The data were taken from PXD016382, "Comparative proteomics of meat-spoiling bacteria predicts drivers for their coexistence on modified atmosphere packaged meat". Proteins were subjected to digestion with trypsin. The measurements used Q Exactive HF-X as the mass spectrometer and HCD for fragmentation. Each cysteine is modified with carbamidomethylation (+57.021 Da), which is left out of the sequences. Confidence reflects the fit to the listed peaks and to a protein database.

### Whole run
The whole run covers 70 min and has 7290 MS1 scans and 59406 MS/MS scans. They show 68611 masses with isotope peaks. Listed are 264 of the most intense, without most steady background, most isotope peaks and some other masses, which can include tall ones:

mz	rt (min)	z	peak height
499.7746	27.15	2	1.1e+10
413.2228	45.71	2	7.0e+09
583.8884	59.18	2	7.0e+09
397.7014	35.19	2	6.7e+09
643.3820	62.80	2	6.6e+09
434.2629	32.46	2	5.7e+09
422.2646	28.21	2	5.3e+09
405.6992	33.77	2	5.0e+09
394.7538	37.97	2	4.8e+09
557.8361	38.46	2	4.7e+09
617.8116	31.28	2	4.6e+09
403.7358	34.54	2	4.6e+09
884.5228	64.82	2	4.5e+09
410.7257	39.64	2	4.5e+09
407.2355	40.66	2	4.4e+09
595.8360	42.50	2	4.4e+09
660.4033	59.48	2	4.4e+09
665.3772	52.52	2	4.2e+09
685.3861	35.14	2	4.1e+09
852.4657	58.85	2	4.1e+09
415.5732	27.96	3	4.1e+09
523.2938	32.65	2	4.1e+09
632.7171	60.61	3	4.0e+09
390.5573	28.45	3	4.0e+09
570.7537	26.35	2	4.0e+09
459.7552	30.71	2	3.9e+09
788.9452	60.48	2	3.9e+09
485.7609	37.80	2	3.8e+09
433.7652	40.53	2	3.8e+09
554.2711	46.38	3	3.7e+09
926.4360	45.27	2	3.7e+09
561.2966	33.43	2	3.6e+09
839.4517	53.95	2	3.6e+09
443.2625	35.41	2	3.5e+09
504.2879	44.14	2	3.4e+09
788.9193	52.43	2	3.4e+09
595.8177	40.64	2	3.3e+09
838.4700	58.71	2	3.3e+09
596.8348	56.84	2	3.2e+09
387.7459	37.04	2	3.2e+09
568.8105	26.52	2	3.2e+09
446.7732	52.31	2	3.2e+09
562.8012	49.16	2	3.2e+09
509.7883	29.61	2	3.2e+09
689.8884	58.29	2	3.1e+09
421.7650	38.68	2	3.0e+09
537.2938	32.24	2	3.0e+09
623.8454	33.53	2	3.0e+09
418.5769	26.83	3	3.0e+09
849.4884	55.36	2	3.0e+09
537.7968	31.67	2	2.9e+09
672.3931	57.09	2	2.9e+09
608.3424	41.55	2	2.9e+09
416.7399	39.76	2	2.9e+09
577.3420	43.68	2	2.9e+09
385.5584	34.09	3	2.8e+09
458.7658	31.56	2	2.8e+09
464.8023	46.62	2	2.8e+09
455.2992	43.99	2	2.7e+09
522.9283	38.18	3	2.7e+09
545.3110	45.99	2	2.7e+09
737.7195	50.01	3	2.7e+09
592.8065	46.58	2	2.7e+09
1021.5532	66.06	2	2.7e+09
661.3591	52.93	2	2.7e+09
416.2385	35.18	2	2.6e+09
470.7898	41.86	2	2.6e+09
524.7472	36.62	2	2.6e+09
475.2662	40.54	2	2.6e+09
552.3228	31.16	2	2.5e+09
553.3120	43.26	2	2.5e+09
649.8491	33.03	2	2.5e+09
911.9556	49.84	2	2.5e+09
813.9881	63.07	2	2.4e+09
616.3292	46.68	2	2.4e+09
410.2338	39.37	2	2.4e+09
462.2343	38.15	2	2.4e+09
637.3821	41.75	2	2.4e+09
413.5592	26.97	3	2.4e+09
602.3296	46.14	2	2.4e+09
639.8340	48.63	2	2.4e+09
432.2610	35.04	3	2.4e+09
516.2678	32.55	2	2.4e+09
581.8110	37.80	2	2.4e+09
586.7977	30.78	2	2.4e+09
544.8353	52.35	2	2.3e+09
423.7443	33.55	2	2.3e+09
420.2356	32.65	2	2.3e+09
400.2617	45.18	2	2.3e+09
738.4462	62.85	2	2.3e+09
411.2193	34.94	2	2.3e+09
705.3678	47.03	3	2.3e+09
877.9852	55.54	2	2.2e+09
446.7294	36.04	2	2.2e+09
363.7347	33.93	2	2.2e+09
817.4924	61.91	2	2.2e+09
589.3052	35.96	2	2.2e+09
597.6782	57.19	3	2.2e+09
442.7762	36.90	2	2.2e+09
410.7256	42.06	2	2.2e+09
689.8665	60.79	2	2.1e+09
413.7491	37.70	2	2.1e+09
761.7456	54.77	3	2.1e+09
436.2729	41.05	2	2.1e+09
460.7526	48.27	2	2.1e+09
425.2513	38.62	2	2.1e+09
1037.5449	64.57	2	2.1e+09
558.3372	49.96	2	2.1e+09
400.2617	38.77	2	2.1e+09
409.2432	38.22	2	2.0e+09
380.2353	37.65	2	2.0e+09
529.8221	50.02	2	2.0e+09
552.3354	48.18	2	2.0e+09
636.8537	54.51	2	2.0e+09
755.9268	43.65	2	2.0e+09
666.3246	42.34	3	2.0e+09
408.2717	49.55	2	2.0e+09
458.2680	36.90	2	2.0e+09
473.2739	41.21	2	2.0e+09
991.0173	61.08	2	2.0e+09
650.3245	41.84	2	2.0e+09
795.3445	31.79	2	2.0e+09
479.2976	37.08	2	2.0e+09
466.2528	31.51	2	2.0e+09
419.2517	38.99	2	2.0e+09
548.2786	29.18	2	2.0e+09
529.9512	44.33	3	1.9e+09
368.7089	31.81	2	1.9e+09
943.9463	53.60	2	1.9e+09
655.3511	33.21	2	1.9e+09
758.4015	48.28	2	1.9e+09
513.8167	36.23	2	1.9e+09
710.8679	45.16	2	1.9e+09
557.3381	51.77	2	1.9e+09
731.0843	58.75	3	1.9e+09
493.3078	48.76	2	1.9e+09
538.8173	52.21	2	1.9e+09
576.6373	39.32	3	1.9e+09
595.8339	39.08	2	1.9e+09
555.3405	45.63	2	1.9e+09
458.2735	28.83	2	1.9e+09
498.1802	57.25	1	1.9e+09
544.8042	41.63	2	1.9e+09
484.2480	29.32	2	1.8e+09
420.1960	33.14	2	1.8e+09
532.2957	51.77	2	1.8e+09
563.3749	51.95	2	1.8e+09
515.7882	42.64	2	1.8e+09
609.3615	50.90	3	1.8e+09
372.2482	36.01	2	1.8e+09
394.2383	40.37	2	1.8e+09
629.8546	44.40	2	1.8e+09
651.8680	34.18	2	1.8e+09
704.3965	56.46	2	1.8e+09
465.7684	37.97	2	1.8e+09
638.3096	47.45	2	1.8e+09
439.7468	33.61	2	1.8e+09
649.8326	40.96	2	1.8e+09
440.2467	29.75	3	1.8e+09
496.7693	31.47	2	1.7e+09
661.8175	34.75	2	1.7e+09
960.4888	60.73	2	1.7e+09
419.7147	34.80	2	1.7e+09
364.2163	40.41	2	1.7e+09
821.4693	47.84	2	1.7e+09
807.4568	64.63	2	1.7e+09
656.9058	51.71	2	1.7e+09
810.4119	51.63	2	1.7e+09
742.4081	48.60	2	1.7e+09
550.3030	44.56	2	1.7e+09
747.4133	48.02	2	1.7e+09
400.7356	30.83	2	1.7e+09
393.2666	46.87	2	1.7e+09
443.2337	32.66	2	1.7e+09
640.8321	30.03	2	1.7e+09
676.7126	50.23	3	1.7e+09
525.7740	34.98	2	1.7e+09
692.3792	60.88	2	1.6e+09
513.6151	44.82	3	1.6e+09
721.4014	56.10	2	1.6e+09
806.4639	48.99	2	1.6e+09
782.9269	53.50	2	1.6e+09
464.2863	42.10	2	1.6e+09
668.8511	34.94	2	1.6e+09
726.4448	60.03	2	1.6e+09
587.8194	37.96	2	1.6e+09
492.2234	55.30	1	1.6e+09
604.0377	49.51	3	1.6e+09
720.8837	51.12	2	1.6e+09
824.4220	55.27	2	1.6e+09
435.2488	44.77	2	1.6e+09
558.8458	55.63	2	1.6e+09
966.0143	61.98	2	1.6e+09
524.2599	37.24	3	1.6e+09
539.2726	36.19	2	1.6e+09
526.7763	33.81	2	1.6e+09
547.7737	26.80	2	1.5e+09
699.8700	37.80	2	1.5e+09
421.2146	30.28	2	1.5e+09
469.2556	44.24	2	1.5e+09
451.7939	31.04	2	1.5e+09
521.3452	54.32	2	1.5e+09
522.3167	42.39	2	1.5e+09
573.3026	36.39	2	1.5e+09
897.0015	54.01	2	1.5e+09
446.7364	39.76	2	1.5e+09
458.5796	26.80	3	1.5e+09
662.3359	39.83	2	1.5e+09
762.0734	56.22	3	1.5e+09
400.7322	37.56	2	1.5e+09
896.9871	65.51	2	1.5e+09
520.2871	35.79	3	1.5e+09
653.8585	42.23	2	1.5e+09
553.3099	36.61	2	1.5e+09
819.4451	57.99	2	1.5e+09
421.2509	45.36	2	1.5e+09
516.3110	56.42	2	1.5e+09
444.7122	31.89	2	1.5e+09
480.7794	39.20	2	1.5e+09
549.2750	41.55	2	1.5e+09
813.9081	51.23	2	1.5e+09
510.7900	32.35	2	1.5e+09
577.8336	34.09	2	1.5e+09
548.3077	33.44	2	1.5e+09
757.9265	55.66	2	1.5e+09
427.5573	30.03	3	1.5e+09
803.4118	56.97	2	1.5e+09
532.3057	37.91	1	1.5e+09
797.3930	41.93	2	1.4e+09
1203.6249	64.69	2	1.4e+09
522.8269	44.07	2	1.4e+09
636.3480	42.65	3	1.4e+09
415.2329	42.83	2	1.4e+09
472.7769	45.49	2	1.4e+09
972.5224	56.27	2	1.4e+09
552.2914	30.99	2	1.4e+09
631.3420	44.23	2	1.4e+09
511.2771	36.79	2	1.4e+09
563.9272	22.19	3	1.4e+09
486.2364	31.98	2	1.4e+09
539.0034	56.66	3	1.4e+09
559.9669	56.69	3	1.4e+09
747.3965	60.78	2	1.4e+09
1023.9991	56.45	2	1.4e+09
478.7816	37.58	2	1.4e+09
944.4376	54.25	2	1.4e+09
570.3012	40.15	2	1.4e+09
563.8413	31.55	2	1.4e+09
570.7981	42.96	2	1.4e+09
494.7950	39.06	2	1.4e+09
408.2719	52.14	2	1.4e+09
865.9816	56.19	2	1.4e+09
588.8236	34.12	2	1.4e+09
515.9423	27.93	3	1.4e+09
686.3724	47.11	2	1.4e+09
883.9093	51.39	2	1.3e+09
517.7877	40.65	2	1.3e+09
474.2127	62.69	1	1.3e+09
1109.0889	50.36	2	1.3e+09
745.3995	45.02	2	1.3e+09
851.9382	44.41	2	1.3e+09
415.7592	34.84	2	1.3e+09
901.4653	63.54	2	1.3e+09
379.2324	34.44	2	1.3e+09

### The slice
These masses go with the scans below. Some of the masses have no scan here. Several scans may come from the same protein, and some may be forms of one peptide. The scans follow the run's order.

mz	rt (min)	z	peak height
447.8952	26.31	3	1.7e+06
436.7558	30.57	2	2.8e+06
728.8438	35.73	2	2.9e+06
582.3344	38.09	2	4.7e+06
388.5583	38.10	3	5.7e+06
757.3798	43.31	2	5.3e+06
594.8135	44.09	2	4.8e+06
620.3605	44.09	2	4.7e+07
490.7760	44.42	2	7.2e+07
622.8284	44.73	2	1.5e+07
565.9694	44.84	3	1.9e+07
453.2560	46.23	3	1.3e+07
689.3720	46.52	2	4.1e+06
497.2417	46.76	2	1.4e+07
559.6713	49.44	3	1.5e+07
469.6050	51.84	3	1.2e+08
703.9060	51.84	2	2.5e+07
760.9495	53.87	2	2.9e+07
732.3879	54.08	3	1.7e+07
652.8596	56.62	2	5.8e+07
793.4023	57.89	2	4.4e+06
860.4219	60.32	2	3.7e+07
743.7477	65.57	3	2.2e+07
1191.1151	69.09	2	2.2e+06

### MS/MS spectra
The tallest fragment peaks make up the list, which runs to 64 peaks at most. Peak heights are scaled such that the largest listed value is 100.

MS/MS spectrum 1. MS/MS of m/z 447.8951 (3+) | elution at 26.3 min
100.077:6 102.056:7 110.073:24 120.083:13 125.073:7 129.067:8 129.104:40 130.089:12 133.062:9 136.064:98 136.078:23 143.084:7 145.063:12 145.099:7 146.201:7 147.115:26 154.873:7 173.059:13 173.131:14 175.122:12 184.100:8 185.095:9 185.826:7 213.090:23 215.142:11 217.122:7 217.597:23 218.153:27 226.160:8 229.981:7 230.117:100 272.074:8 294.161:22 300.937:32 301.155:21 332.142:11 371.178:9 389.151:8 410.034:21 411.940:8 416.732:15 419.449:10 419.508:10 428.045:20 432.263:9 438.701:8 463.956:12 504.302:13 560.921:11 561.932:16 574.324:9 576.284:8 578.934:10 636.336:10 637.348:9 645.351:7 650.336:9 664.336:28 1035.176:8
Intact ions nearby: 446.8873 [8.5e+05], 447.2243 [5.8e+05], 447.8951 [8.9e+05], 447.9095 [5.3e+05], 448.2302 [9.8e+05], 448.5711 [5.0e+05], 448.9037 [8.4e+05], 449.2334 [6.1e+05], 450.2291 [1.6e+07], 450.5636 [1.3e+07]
Shortlist: no reliable match

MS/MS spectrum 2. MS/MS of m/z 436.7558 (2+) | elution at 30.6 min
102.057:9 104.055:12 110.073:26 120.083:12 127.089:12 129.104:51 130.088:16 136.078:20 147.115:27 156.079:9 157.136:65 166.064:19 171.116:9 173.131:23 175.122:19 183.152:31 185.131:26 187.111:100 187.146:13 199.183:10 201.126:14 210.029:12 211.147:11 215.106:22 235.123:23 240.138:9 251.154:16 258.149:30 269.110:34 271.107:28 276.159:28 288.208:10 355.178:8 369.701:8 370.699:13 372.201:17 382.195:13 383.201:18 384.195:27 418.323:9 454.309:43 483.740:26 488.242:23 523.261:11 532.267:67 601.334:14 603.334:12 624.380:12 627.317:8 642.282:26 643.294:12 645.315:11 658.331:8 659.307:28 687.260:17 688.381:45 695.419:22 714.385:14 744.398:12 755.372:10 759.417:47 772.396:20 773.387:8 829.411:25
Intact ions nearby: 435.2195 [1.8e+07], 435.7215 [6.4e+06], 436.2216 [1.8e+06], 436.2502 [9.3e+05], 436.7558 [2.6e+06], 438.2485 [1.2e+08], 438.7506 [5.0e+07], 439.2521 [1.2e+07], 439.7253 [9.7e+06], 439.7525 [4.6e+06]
Shortlist:
- IASM(ox)PPLK, 99%
Ion assignments: a2 157.136, y1-H2O 129.104, y7 759.417, y6 688.381, y4 454.309, y1 147.115, b2 185.131, y7-CH4SO 695.419, y1-NH3 130.088, y6-CH4SO 624.380, imm M 104.055

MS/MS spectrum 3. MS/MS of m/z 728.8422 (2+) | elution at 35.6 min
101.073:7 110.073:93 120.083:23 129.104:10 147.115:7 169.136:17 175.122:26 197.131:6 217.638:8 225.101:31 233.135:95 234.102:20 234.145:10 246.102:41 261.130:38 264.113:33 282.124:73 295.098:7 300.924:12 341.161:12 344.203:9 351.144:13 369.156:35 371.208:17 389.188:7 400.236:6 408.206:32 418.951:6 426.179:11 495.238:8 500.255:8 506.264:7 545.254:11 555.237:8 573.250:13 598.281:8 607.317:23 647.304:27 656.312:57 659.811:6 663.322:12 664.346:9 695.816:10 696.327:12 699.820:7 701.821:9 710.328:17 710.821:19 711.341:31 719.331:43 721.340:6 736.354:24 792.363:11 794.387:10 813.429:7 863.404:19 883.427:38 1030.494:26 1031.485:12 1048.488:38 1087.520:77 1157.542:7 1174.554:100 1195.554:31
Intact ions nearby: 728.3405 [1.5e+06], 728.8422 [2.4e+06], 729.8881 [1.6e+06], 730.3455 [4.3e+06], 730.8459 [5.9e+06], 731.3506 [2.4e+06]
Shortlist:
- GSHSGFFETTTER via the M+1 peak, 99%
Ion assignments: y10 1174.554, imm H 110.073, y9 1087.520, b3 282.124, y11^2 656.312, precursor-H2O^2 719.331, y7 883.427, b4 369.156, b3-H2O 264.113, internal SH 225.101, y11-H2O^2 647.304, y8 1030.494, y1 175.122, y6 736.354, y5 607.317, imm F 120.083, b6 573.250, b4-H2O 351.144, a4 341.161, a6 545.254, b5 426.179, b6-H2O 555.237, y4 506.264

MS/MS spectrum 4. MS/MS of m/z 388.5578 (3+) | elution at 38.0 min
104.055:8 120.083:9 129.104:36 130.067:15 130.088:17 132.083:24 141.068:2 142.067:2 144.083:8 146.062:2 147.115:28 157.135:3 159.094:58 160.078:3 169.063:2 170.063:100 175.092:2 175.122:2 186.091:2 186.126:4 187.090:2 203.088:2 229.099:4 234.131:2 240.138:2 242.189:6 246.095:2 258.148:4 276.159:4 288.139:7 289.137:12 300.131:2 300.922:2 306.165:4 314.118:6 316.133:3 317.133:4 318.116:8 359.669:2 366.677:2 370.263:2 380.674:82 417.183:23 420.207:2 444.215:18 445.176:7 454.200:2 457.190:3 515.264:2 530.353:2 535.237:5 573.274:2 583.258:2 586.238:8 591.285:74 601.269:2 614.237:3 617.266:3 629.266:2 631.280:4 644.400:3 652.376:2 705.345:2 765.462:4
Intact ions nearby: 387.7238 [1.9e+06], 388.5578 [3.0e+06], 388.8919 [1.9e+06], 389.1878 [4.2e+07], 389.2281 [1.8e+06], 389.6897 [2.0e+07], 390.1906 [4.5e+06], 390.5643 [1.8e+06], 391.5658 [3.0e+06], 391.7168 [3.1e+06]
Shortlist:
- ANNVLDKYVK, 90%
Ion assignments: y1-H2O 129.104, y1 147.115, y1-NH3 130.088, y6 765.462, b3 300.131, b2 186.091, y5 652.376, b2-NH3 169.063

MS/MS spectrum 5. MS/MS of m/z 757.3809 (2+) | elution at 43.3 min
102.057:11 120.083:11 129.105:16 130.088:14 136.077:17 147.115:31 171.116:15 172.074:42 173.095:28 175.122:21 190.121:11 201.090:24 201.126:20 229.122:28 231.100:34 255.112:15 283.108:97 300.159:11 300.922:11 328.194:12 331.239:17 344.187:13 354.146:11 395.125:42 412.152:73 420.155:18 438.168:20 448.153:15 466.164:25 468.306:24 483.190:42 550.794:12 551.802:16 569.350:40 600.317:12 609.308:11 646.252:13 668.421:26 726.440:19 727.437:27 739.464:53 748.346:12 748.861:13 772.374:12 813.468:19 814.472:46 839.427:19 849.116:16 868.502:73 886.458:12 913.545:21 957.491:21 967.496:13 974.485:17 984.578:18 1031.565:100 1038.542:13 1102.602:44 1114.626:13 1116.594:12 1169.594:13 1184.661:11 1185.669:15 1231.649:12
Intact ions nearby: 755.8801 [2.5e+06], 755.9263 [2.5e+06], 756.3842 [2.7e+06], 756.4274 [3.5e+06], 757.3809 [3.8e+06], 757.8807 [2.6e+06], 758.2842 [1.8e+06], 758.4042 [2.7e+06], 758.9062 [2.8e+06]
Shortlist:
- D(-h2o)GQEAYEAVTHALK, 85%
Ion assignments: y9 1031.565, b3 283.108, b4 412.152, y8 868.502, y7 739.464, y10 1102.602, b5 483.190, b4-NH3 395.125, y5 569.350, y1 147.115, internal EA-CO 173.095, y6 668.421, b5-NH3 466.164, internal EA 201.090, internal VT 201.126, imm Y 136.077, y3 331.239, y10^2 551.802, y1-H2O 129.105, internal AV 171.116, a3 255.112, y1-NH3 130.088, b6 646.252, precursor-NH3^2 748.861, y11 1231.649, internal EAV 300.159, imm E 102.057

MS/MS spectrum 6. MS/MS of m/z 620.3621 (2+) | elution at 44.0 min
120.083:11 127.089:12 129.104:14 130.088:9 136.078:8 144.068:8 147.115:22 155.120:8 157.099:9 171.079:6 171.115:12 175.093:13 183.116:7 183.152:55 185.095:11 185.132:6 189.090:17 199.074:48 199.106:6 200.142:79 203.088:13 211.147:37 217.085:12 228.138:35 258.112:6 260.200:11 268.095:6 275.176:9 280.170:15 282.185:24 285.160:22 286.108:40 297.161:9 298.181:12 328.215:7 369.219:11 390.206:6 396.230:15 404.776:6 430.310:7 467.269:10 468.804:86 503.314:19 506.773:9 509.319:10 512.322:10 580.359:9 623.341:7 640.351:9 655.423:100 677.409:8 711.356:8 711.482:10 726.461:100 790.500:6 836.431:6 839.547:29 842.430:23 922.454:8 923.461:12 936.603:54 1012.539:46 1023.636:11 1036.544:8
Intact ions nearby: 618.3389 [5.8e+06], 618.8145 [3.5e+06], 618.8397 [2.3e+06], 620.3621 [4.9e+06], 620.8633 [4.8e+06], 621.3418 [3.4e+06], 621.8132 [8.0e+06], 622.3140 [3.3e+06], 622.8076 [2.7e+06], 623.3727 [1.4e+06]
Shortlist:
- DTSPIAPQAVIK, 99%
Ion assignments: y6 655.423, y7 726.461, y9^2 468.804, internal PI-CO 183.152, y9 936.603, b2-H2O 199.074, b3-H2O 286.108, internal PI 211.147, y8 839.547, internal PIA 282.185, y1 147.115, y10-H2O^2 503.314, a2 189.090, internal PQAV 396.230, internal SPI-H2O 280.170, y1-H2O 129.104, b2 217.085, internal SPI 298.181, internal AV 171.115, y2 260.200, internal SPIA 369.219, y10 1023.636, internal SP 185.095, y10^2 512.322, internal PQAVI 509.319, internal SP-CO 157.099, internal APQ 297.161, y1-NH3 130.088, y6^2 328.215, y4 430.310, internal IA 185.132
Another precursor seems to contribute: NIGIMAHIDAGK (2+), giving b2 228.138, y3 275.176, b3 285.160, y4 390.206, y6 640.351, y8 842.430, y10 1012.539, b10 1036.544

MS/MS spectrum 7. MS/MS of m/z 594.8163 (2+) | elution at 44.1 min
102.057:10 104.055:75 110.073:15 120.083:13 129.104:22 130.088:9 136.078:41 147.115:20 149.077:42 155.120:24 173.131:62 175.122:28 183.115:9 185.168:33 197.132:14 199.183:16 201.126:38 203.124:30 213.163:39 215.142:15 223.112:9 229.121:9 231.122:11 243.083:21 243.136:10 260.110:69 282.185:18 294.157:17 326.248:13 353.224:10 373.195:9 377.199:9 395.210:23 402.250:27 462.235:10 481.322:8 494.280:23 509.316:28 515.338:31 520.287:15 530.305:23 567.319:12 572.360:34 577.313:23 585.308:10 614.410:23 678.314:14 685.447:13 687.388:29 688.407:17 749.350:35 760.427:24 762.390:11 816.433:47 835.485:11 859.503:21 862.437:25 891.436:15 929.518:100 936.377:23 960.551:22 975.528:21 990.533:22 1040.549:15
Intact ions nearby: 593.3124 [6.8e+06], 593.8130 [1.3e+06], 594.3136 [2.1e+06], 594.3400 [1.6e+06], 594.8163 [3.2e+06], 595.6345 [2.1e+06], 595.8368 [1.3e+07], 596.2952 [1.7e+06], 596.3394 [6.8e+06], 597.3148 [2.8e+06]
Shortlist:
- MQLEDGNIIR, 99%
Ion assignments: y8 929.518, imm M 104.055, b2 260.110, y7 816.433, y5 572.360, y4 515.338, y6 687.388, y1 175.122, b2-NH3 243.083, y9-H2O^2 520.287, y9-NH3 1040.549, imm E 102.057, b3 373.195

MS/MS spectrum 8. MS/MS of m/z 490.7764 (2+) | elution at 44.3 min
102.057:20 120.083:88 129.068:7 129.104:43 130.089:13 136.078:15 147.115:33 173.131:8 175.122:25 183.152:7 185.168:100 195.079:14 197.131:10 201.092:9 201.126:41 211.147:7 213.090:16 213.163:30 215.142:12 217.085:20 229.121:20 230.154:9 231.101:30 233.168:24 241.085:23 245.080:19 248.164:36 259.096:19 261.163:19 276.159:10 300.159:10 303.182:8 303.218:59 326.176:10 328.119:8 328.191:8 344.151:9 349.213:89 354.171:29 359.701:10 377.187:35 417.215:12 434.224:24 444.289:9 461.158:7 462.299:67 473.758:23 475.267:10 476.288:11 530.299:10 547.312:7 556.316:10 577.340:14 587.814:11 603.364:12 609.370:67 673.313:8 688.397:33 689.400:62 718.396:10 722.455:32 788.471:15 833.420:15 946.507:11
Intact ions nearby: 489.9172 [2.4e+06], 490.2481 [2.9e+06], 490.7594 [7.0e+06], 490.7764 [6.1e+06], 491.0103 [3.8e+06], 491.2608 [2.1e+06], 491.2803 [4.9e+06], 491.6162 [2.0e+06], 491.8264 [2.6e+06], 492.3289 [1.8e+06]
Shortlist:
- EELFITTK, 99%
Ion assignments: y3 349.213, imm F 120.083, y4 462.299, y5 609.370, y1-H2O 129.104, y2 248.164, y1 147.115, y6 722.455, a2 231.101, b3-H2O 354.171, b2-H2O 241.085, a1 102.057, b2 259.096, y1-NH3 130.089, y2-H2O 230.154, y4-H2O 444.289
Another precursor seems to contribute: IVDETDIDILDDKGDKR (4+), giving y1 175.122, b2 213.163, y2 303.218, b3 328.191, y4 475.267, y5 603.364, b6 673.313, y6 718.396, y7 833.420, y8 946.507

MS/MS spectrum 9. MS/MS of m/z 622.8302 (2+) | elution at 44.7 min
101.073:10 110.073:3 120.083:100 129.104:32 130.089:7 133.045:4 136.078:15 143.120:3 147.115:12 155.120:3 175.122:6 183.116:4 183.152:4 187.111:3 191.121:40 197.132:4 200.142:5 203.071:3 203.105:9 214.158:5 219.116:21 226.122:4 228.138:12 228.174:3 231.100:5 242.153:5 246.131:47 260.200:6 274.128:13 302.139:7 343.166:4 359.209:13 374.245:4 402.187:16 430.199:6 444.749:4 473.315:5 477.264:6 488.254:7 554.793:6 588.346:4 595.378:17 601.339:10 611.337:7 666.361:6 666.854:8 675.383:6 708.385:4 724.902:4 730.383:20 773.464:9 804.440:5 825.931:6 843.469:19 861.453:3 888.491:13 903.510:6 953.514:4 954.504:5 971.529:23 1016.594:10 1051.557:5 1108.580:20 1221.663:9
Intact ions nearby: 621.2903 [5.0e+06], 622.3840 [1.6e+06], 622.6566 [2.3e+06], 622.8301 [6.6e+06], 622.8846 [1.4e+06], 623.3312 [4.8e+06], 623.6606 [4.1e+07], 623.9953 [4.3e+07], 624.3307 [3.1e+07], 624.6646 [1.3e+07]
Shortlist:
- CIQIEIEPSR, 99%
Ion assignments: a2 246.131, y8 971.529, y6 730.383, y7 843.469, b3 402.187, y3 359.209, b2 274.128, y5 601.339, imm Q 101.073, y4 488.254, y8-H2O^2 477.264, y1 175.122, y8-NH3 954.504, a1 133.045, y8-H2O 953.514

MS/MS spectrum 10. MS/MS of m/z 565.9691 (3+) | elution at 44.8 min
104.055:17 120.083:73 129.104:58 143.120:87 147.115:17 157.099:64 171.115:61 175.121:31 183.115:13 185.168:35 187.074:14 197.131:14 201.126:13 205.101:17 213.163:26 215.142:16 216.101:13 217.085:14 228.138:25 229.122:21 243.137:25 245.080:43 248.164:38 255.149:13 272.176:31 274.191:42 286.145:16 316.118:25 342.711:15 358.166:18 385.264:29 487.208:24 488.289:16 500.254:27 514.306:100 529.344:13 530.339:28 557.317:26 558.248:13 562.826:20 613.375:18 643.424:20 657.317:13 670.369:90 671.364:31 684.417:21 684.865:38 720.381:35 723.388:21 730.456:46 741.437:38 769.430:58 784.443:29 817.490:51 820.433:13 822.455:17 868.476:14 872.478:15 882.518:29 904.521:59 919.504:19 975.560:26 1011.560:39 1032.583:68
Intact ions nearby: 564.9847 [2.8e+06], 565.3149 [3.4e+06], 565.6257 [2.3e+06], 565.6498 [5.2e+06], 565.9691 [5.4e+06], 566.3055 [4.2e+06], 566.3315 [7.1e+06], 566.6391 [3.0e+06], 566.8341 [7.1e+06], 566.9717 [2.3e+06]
Shortlist:
- FKDTATFTNGVEIPR, 90%
Ion assignments: y4 514.306, imm F 120.083, y2 272.176, y1 175.121, y7 784.443, y3 385.264, y5 613.375, y2-NH3 255.149
Another precursor seems to contribute: VGASSSIELIR (2+), giving b2 157.099, b3 228.138, y4 530.339, y5 643.424, y6 730.456, y7 817.490, y8 904.521, y9 975.560, y10 1032.583

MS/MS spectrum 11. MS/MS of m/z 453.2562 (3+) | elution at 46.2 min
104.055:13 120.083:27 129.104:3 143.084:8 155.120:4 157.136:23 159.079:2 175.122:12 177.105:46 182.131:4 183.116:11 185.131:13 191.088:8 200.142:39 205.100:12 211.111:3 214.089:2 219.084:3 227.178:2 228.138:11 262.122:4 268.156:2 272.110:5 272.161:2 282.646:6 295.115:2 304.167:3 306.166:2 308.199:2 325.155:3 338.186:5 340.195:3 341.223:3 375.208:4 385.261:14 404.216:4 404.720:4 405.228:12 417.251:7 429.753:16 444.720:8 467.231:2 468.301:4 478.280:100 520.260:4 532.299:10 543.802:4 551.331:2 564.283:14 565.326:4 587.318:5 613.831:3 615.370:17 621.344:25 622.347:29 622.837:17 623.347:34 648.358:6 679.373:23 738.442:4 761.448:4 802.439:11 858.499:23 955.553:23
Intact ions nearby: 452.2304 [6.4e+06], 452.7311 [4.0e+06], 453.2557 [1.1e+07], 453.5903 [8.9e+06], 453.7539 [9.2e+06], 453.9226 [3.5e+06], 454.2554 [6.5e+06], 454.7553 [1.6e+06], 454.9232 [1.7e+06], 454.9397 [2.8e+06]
Shortlist:
- IASMPPLKDVMR, 99%
Ion assignments: y8^2 478.280, a2 157.136, y7 858.499, y8 955.553, y11^2 622.837, y7^2 429.753, b2 185.131, imm M 104.055, y1 175.122, y5 648.358, y10^2 587.318, y4 520.260, y9^2 543.802, y6 761.448, y11-H2O^2 613.831, internal PPLKD 551.331, y2 306.166, internal PPL 308.199, b3 272.161

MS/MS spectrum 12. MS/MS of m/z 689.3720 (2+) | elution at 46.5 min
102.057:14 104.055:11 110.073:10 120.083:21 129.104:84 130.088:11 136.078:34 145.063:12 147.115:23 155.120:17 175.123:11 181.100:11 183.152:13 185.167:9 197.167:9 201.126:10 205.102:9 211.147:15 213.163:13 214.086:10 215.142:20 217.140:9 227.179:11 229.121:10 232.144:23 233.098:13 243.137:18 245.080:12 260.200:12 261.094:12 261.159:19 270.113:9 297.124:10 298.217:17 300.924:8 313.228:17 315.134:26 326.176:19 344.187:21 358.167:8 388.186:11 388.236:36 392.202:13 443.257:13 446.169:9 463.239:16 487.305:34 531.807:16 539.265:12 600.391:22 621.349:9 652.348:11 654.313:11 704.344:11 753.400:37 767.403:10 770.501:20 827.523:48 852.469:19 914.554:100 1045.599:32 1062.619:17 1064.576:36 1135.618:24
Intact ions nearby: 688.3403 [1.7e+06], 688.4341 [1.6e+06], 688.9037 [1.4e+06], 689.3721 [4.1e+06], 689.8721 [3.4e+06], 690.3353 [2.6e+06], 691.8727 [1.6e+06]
Shortlist:
- SGSTMSGGLIVGVGR, 99%
Ion assignments: y10 914.554, y9 827.523, y4 388.236, y5 487.305, y11 1045.599, b4-H2O 315.134, y2 232.144, y6 600.391, y8 770.501, b2 145.063, imm M 104.055, y1 175.123, b3-H2O 214.086
Another precursor seems to contribute: EGEPLVTIYSNR (2+), giving y4 539.265, y5 652.348, y6 753.400, y7 852.469

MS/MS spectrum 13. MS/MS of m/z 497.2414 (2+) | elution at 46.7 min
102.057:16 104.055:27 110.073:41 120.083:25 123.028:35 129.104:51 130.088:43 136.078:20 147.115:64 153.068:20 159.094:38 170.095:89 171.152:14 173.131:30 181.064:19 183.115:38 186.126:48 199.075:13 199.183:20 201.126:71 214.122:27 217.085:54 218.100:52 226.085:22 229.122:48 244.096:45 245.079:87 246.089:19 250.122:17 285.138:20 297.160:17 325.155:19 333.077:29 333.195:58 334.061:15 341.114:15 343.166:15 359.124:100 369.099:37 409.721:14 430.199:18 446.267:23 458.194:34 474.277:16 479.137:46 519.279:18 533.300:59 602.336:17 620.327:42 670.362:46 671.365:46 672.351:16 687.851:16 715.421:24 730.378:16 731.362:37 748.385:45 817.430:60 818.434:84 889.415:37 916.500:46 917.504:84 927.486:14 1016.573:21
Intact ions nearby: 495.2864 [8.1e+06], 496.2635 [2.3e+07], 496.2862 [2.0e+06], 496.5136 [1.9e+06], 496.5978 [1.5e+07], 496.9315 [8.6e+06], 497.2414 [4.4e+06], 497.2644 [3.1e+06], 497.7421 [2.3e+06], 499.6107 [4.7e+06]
Shortlist:
- NMQTWWK, 99%
Ion assignments: y1 147.115, y2 333.195, a2 218.100, y1-H2O 129.104, y5 748.385, y1-NH3 130.088, y4 620.327, imm W 159.094, y5-NH3 731.362, imm M 104.055, b2 246.089, y3 519.279, y5-H2O 730.378

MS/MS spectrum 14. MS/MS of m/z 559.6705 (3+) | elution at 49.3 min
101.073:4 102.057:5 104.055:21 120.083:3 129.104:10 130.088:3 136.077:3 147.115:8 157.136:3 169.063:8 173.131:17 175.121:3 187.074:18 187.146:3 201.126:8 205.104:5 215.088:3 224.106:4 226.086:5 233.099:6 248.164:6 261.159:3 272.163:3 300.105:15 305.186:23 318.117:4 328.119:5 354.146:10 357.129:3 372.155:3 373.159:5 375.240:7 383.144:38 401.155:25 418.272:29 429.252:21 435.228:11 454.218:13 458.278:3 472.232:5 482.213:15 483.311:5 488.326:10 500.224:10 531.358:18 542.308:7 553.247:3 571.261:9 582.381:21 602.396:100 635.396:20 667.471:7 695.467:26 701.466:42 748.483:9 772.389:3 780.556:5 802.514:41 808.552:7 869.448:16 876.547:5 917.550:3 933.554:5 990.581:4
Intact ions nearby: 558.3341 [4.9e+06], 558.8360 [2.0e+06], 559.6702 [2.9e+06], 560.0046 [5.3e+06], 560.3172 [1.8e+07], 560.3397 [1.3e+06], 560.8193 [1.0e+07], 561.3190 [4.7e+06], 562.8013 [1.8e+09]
Shortlist:
- RGVAVVIIPDDIPANK, 99%
Ion assignments: b7 695.467, b6 582.381, y4 429.252, y8 869.448, y8^2 435.228, y1-H2O 129.104, y1 147.115, a7 667.471, b8 808.552, b5 483.311, a8 780.556, y7 772.389, y2 261.159, y1-NH3 130.088
Another precursor seems to contribute: EGMTVAILGTK (2+), giving b2 187.074, y2 248.164, y3 305.186, b3 318.117, y4 418.272, y5 531.358, y6 602.396, y7 701.466, y8 802.514, y9 933.554, y10 990.581

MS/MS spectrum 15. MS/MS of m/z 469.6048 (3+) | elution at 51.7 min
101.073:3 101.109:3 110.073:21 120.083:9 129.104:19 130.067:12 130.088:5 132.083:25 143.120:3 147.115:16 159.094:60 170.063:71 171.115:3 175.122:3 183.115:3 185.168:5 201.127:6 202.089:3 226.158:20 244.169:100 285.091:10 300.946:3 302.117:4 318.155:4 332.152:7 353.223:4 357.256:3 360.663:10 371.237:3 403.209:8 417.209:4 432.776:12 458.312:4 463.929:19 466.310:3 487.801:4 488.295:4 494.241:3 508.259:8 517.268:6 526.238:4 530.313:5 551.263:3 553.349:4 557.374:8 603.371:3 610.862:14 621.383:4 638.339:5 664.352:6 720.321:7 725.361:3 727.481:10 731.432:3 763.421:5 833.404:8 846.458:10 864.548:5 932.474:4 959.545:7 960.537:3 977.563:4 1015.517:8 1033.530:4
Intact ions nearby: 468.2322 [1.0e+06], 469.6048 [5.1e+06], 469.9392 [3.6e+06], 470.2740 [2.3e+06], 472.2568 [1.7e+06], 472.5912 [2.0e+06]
Shortlist:
- WDLQHGIVTIPK, 99%
Ion assignments: y2 244.169, imm W 159.094, imm H 110.073, y2-H2O 226.158, precursor-NH3^3 463.929, y1-H2O 129.104, y1 147.115, y11^2 610.862, y8^2 432.776, y7 727.481, b6-NH3^2 360.663, b7-NH3 833.404, y5 557.374, b5-NH3^2 332.152, b6-NH3 720.321, internal VT 201.127, b9-NH3^2 517.268, y8 864.548, y1-NH3 130.088, y9-NH3^2 488.295, b7-NH3^2 417.209, y10^2 553.349, b4-NH3 526.238, y9-H2O^2 487.801, b8-NH3 932.474, b9-NH3 1033.530, b2 302.117, imm Q 101.073, y3 357.256, internal DLQH 494.241, internal GI 171.115, internal VT-H2O 183.115, internal GIVT 371.237, internal GI-CO 143.120, imm K 101.109

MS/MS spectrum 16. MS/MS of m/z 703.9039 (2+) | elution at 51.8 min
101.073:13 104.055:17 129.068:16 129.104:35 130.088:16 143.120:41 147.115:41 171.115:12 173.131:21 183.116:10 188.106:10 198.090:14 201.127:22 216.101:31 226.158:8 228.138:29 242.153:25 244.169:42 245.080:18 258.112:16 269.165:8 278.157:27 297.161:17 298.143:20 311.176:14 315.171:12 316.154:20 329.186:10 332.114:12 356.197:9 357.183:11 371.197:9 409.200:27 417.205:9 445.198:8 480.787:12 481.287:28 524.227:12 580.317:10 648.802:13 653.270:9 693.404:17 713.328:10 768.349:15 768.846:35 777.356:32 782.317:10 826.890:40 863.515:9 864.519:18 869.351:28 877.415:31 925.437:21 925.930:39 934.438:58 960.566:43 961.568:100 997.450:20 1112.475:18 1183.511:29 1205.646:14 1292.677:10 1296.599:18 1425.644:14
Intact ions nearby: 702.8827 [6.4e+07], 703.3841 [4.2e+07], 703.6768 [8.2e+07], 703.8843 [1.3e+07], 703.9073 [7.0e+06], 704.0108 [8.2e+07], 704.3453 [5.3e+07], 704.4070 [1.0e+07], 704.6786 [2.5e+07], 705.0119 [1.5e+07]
Shortlist:
- WDLQHGIVTIPK, 90%
Ion assignments: y2 244.169, y1 147.115, y8 864.519, y1-NH3 130.088, b7-NH3^2 417.205

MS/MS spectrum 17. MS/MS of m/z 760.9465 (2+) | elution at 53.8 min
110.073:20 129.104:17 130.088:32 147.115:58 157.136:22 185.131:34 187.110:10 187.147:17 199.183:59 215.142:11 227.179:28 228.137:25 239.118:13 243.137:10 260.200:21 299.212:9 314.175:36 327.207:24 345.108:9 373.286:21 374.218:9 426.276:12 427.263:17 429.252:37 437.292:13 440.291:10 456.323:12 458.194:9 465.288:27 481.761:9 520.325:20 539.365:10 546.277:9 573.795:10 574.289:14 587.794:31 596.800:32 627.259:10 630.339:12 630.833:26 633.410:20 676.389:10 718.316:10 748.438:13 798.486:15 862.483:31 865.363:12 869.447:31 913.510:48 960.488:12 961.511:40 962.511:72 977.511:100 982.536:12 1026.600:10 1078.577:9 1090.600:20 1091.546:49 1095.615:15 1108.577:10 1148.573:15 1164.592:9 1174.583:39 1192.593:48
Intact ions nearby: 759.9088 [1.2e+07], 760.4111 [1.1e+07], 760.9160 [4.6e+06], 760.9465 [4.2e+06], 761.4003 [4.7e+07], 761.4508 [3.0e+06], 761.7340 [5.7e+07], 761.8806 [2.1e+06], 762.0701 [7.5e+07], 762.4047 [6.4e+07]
Against scan 14, this peptide measures about 156.11 Da lighter. Shared peaks include scan 14's y1, y4 and y8. Moved by the same mass: scan 14's b5 to 327.207 (b4 here), b6 to 426.276 (b5 here), b7 to 539.365 (b6 here).
Shortlist:
- GVAVVIIPDDIPANK, 99%
Ion assignments: y1 147.115, y4 429.252, y1-NH3 130.088, y8 869.447, b3 228.137, b4 327.207, a2 129.104, y10 1095.615, y9 982.536, b5 426.276, b6 539.365, a4 299.212

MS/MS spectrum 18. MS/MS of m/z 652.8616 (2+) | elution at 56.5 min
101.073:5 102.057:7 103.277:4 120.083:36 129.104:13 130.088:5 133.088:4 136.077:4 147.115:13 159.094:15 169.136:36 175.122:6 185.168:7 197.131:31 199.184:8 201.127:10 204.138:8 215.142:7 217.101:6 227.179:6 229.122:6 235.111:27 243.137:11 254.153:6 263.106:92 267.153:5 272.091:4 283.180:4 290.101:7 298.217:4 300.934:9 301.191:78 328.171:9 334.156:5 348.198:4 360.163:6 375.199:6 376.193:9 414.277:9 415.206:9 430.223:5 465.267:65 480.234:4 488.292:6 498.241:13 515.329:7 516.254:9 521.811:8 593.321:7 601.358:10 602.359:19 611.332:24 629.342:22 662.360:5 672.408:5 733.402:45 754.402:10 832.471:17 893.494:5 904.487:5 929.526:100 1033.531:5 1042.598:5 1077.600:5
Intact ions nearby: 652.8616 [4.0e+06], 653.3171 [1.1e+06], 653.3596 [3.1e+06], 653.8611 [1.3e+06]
Shortlist:
- FDIPVMSTLPGK, 99%
Ion assignments: y9 929.526, b2 263.106, y3 301.191, y9^2 465.267, y7 733.402, imm F 120.083, internal PV-CO 169.136, internal PV 197.131, a2 235.111, internal PVMSTL 629.342, y6 602.359, y8 832.471, y1 147.115, y1-H2O 129.104, internal DI-CO 201.127, internal PVM 328.171, internal PVMST 516.254, y4 414.277, internal PVMS 415.206, b3 376.193, y10^2 521.811, y2 204.138, y5 515.329, internal TL 215.142, internal DI 229.122, y1-NH3 130.088, a3 348.198, y3-H2O 283.180

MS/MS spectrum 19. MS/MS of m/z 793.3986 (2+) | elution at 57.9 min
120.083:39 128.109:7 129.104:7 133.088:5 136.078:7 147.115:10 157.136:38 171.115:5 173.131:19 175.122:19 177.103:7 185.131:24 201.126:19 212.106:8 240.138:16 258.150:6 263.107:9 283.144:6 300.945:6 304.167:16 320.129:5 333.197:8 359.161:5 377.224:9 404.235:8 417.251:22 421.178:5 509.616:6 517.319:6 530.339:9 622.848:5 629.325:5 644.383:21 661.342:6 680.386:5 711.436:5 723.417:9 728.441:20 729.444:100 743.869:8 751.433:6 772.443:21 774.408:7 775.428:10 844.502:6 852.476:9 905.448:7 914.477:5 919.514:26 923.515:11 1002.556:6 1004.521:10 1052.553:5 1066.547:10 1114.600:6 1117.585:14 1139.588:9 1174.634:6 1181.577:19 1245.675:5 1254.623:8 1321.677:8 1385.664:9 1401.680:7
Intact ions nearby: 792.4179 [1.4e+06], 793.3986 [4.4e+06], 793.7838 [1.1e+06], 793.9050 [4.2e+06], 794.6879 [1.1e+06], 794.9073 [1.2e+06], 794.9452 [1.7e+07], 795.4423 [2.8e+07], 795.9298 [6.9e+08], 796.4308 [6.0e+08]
Shortlist:
- VTGFDM(ox)FQNLLER, 99%
Ion assignments: imm F 120.083, y7 919.514, y3 417.251, y5 644.383, y6 772.443, y1 175.122, b2 201.126, y9 1181.577, a2 173.131, y2 304.167, b3-H2O 240.138, y9-CH4SO 1117.585, y8 1066.547, y4 530.339, y11 1385.664, y12^2 743.869, y11-CH4SO 1321.677, y8-CH4SO 1002.556, b3 258.150, internal GFD 320.129, internal TGFD 421.178

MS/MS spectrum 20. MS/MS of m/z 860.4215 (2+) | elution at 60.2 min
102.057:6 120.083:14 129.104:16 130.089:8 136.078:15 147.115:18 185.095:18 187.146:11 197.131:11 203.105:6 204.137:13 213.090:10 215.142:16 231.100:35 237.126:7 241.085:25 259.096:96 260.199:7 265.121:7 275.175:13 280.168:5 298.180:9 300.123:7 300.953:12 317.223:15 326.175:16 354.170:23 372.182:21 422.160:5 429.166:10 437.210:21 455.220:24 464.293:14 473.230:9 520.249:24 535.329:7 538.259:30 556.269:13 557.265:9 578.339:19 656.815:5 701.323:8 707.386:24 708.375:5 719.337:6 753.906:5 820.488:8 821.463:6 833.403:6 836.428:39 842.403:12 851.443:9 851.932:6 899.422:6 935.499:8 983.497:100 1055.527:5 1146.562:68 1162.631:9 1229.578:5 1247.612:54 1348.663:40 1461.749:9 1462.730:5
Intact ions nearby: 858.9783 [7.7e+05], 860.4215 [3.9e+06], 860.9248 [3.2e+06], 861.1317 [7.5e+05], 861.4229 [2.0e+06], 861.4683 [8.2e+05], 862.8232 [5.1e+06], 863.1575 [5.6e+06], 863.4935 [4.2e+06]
Shortlist:
- EELTTYFEENFGLK, 99%
Ion assignments: y8 983.497, b2 259.096, y9 1146.562, y10 1247.612, y11 1348.663, y7 836.428, a2 231.100, b2-H2O 241.085, b4-H2O 455.220, y6 707.386, b3-H2O 354.170, b3 372.182, y5 578.339, y1 147.115, internal TT-H2O 185.095, internal LT 215.142, y1-H2O 129.104, imm Y 136.078, y3 317.223, y4 464.293, imm F 120.083, b5-H2O 556.269, internal LT-H2O 197.131, internal LT-CO 187.146, b4 473.230, y12 1461.749, y1-NH3 130.089, internal TY-CO 237.126, y2 260.199, internal TY 265.121, internal TT 203.105, a1 102.057, b6-H2O 719.337

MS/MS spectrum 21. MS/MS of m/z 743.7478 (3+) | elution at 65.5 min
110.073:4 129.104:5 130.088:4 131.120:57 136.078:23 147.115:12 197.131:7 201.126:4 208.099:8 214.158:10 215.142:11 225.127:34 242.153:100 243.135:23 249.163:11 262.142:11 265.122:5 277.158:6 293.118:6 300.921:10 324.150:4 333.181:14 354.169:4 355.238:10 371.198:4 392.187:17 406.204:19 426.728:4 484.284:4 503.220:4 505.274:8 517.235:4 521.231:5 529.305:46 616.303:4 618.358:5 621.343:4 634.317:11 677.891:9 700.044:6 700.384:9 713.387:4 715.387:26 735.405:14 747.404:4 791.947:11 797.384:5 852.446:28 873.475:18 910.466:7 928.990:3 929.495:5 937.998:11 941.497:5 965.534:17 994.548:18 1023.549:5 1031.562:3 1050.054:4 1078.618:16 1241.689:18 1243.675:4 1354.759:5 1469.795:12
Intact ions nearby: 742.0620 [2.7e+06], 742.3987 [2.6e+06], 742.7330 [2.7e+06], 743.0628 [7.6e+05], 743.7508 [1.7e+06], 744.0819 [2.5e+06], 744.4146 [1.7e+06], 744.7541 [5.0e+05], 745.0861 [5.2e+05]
Shortlist:
- LQLEYIDLYLIHWPVADK, 99%
Ion assignments: b2 242.153, y5 529.305, b2-NH3 225.127, y7 852.446, y6 715.387, imm Y 136.078, internal LEY 406.204, y16^2 994.548, y10 1241.689, y14^2 873.475, internal YID 392.187, y8 965.534, y9 1078.618, y3 333.181, y12^2 735.405, y12 1469.795, y1 147.115, y15^2 937.998, internal YI-CO 249.163, y2 262.142, y13^2 791.947, a2 214.158, b3 355.238, y11^2 677.891, internal YIDL 505.274, internal PV 197.131, internal EY 293.118, internal YI 277.158, y1-H2O 129.104, internal EYID 521.231, internal EY-CO 265.122, y15-NH3^2 929.495, y11 1354.759, y1-NH3 130.088, internal QLE 371.198, y17-NH3^2 1050.054, y7^2 426.728, imm H 110.073, y10^2 621.343, b4 484.284, internal HW 324.150, y15-H2O^2 928.990

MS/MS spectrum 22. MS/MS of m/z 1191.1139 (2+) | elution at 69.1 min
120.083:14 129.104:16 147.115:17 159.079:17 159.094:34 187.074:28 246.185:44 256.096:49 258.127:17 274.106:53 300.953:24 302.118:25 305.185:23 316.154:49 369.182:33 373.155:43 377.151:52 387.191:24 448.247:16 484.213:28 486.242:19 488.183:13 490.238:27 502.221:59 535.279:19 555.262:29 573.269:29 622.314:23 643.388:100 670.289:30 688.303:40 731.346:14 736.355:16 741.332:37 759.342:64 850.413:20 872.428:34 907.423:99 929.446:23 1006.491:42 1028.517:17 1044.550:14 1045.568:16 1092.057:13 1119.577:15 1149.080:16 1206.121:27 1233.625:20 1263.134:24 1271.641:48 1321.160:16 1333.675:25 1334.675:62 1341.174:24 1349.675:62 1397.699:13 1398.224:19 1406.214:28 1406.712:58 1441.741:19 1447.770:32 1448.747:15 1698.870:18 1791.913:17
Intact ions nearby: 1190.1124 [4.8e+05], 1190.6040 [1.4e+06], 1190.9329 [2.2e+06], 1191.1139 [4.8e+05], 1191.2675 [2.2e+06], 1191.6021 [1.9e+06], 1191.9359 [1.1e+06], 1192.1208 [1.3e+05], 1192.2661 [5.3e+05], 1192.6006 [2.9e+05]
Shortlist:
- NDFLVSAWLGTMGCALPGAIASK via the M+2 peak, 75%
Ion assignments: y7 643.388, y14+i 1334.675, b3 377.151, imm W 159.094, b4 490.238, y14 1333.675, y3 305.185, y1 147.115, y1-H2O 129.104, imm F 120.083, y11 1044.550

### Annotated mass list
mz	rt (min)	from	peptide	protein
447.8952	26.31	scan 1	no label	-
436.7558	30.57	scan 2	IASM(ox)PPLK	Putative pyruvate oxidase, thiamin-dependent, FAD-binding (A0A2X0Q197)
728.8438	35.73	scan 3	GSHSGFFETTTER via the M+1 peak	Glycosyltransferase (A0A291BY00)
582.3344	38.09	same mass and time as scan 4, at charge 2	ANNVLDKYVK	Thioredoxin (A0A1D2L707)
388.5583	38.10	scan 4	ANNVLDKYVK	Thioredoxin (A0A1D2L707)
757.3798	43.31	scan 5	D(-h2o)GQEAYEAVTHALK	Aldo/keto reductase (A0A1D2L5Q5)
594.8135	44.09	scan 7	MQLEDGNIIR	Mannosyl-glycoprotein endo-beta-N-acetylglucosamidase-like domain-containing protein (A0A291C1A9)
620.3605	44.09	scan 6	DTSPIAPQAVIK	Putative pyruvate oxidase, thiamin-dependent, FAD-binding (A0A2X0Q197)
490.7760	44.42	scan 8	EELFITTK	Aldo/keto reductase (A0A1D2L5Q5)
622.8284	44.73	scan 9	CIQIEIEPSR	Putative pyruvate oxidase, thiamin-dependent, FAD-binding (A0A2X0Q197)
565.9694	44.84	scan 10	FKDTATFTNGVEIPR	Aldo/keto reductase (A0A1D2L5Q5)
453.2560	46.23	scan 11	IASMPPLKDVMR	Putative pyruvate oxidase, thiamin-dependent, FAD-binding (A0A2X0Q197)
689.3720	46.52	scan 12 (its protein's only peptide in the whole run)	SGSTMSGGLIVGVGR	bacA (rests on one peptide)
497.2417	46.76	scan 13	NMQTWWK	Putative pyruvate oxidase, thiamin-dependent, FAD-binding (A0A2X0Q197)
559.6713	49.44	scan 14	RGVAVVIIPDDIPANK	Putative pyruvate oxidase, thiamin-dependent, FAD-binding (A0A2X0Q197)
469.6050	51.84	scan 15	WDLQHGIVTIPK	Aldo/keto reductase (A0A1D2L5Q5)
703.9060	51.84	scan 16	WDLQHGIVTIPK	Aldo/keto reductase (A0A1D2L5Q5)
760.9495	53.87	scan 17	GVAVVIIPDDIPANK	Putative pyruvate oxidase, thiamin-dependent, FAD-binding (A0A2X0Q197)
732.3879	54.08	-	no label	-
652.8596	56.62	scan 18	FDIPVMSTLPGK	Putative pyruvate oxidase, thiamin-dependent, FAD-binding (A0A2X0Q197)
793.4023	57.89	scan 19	VTGFDM(ox)FQNLLER	Glycosyltransferase (A0A291BY00)
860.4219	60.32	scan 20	EELTTYFEENFGLK	Thioredoxin (A0A1D2L707)
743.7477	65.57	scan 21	LQLEYIDLYLIHWPVADK	Aldo/keto reductase (A0A1D2L5Q5)
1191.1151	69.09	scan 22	NDFLVSAWLGTMGCALPGAIASK via the M+2 peak (uncertain)	Putative pyruvate oxidase, thiamin-dependent, FAD-binding (A0A2X0Q197), if the peptide is right

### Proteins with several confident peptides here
- Scans 2, 6, 9, 11, 13, 14, 17 and 18: 8 peptides of Putative pyruvate oxidase, thiamin-dependent, FAD-binding (BTBSAS_160025, A0A2X0Q197). These scans cover residues 154-169, 228-239, 290-299, 340-346, 355-366 and 562-573 of its 576 residues. Scan 22 may belong here too.
- Scans 3 and 19: 2 peptides of Glycosyltransferase (CNY62_06940, A0A291BY00). These scans cover residues 85-97 and 133-145 of its 243 residues.
- Scans 4 and 20: 2 peptides of Thioredoxin (CNY62_03225, A0A1D2L707). These scans cover residues 40-49 and 104-117 of its 171 residues.
- Scans 5, 8, 10, 15, 16 and 21: 5 peptides of Aldo/keto reductase (CNY62_03035, A0A1D2L5Q5). These scans cover residues 3-17, 27-40, 70-77, 99-116 and 219-230 of its 274 residues.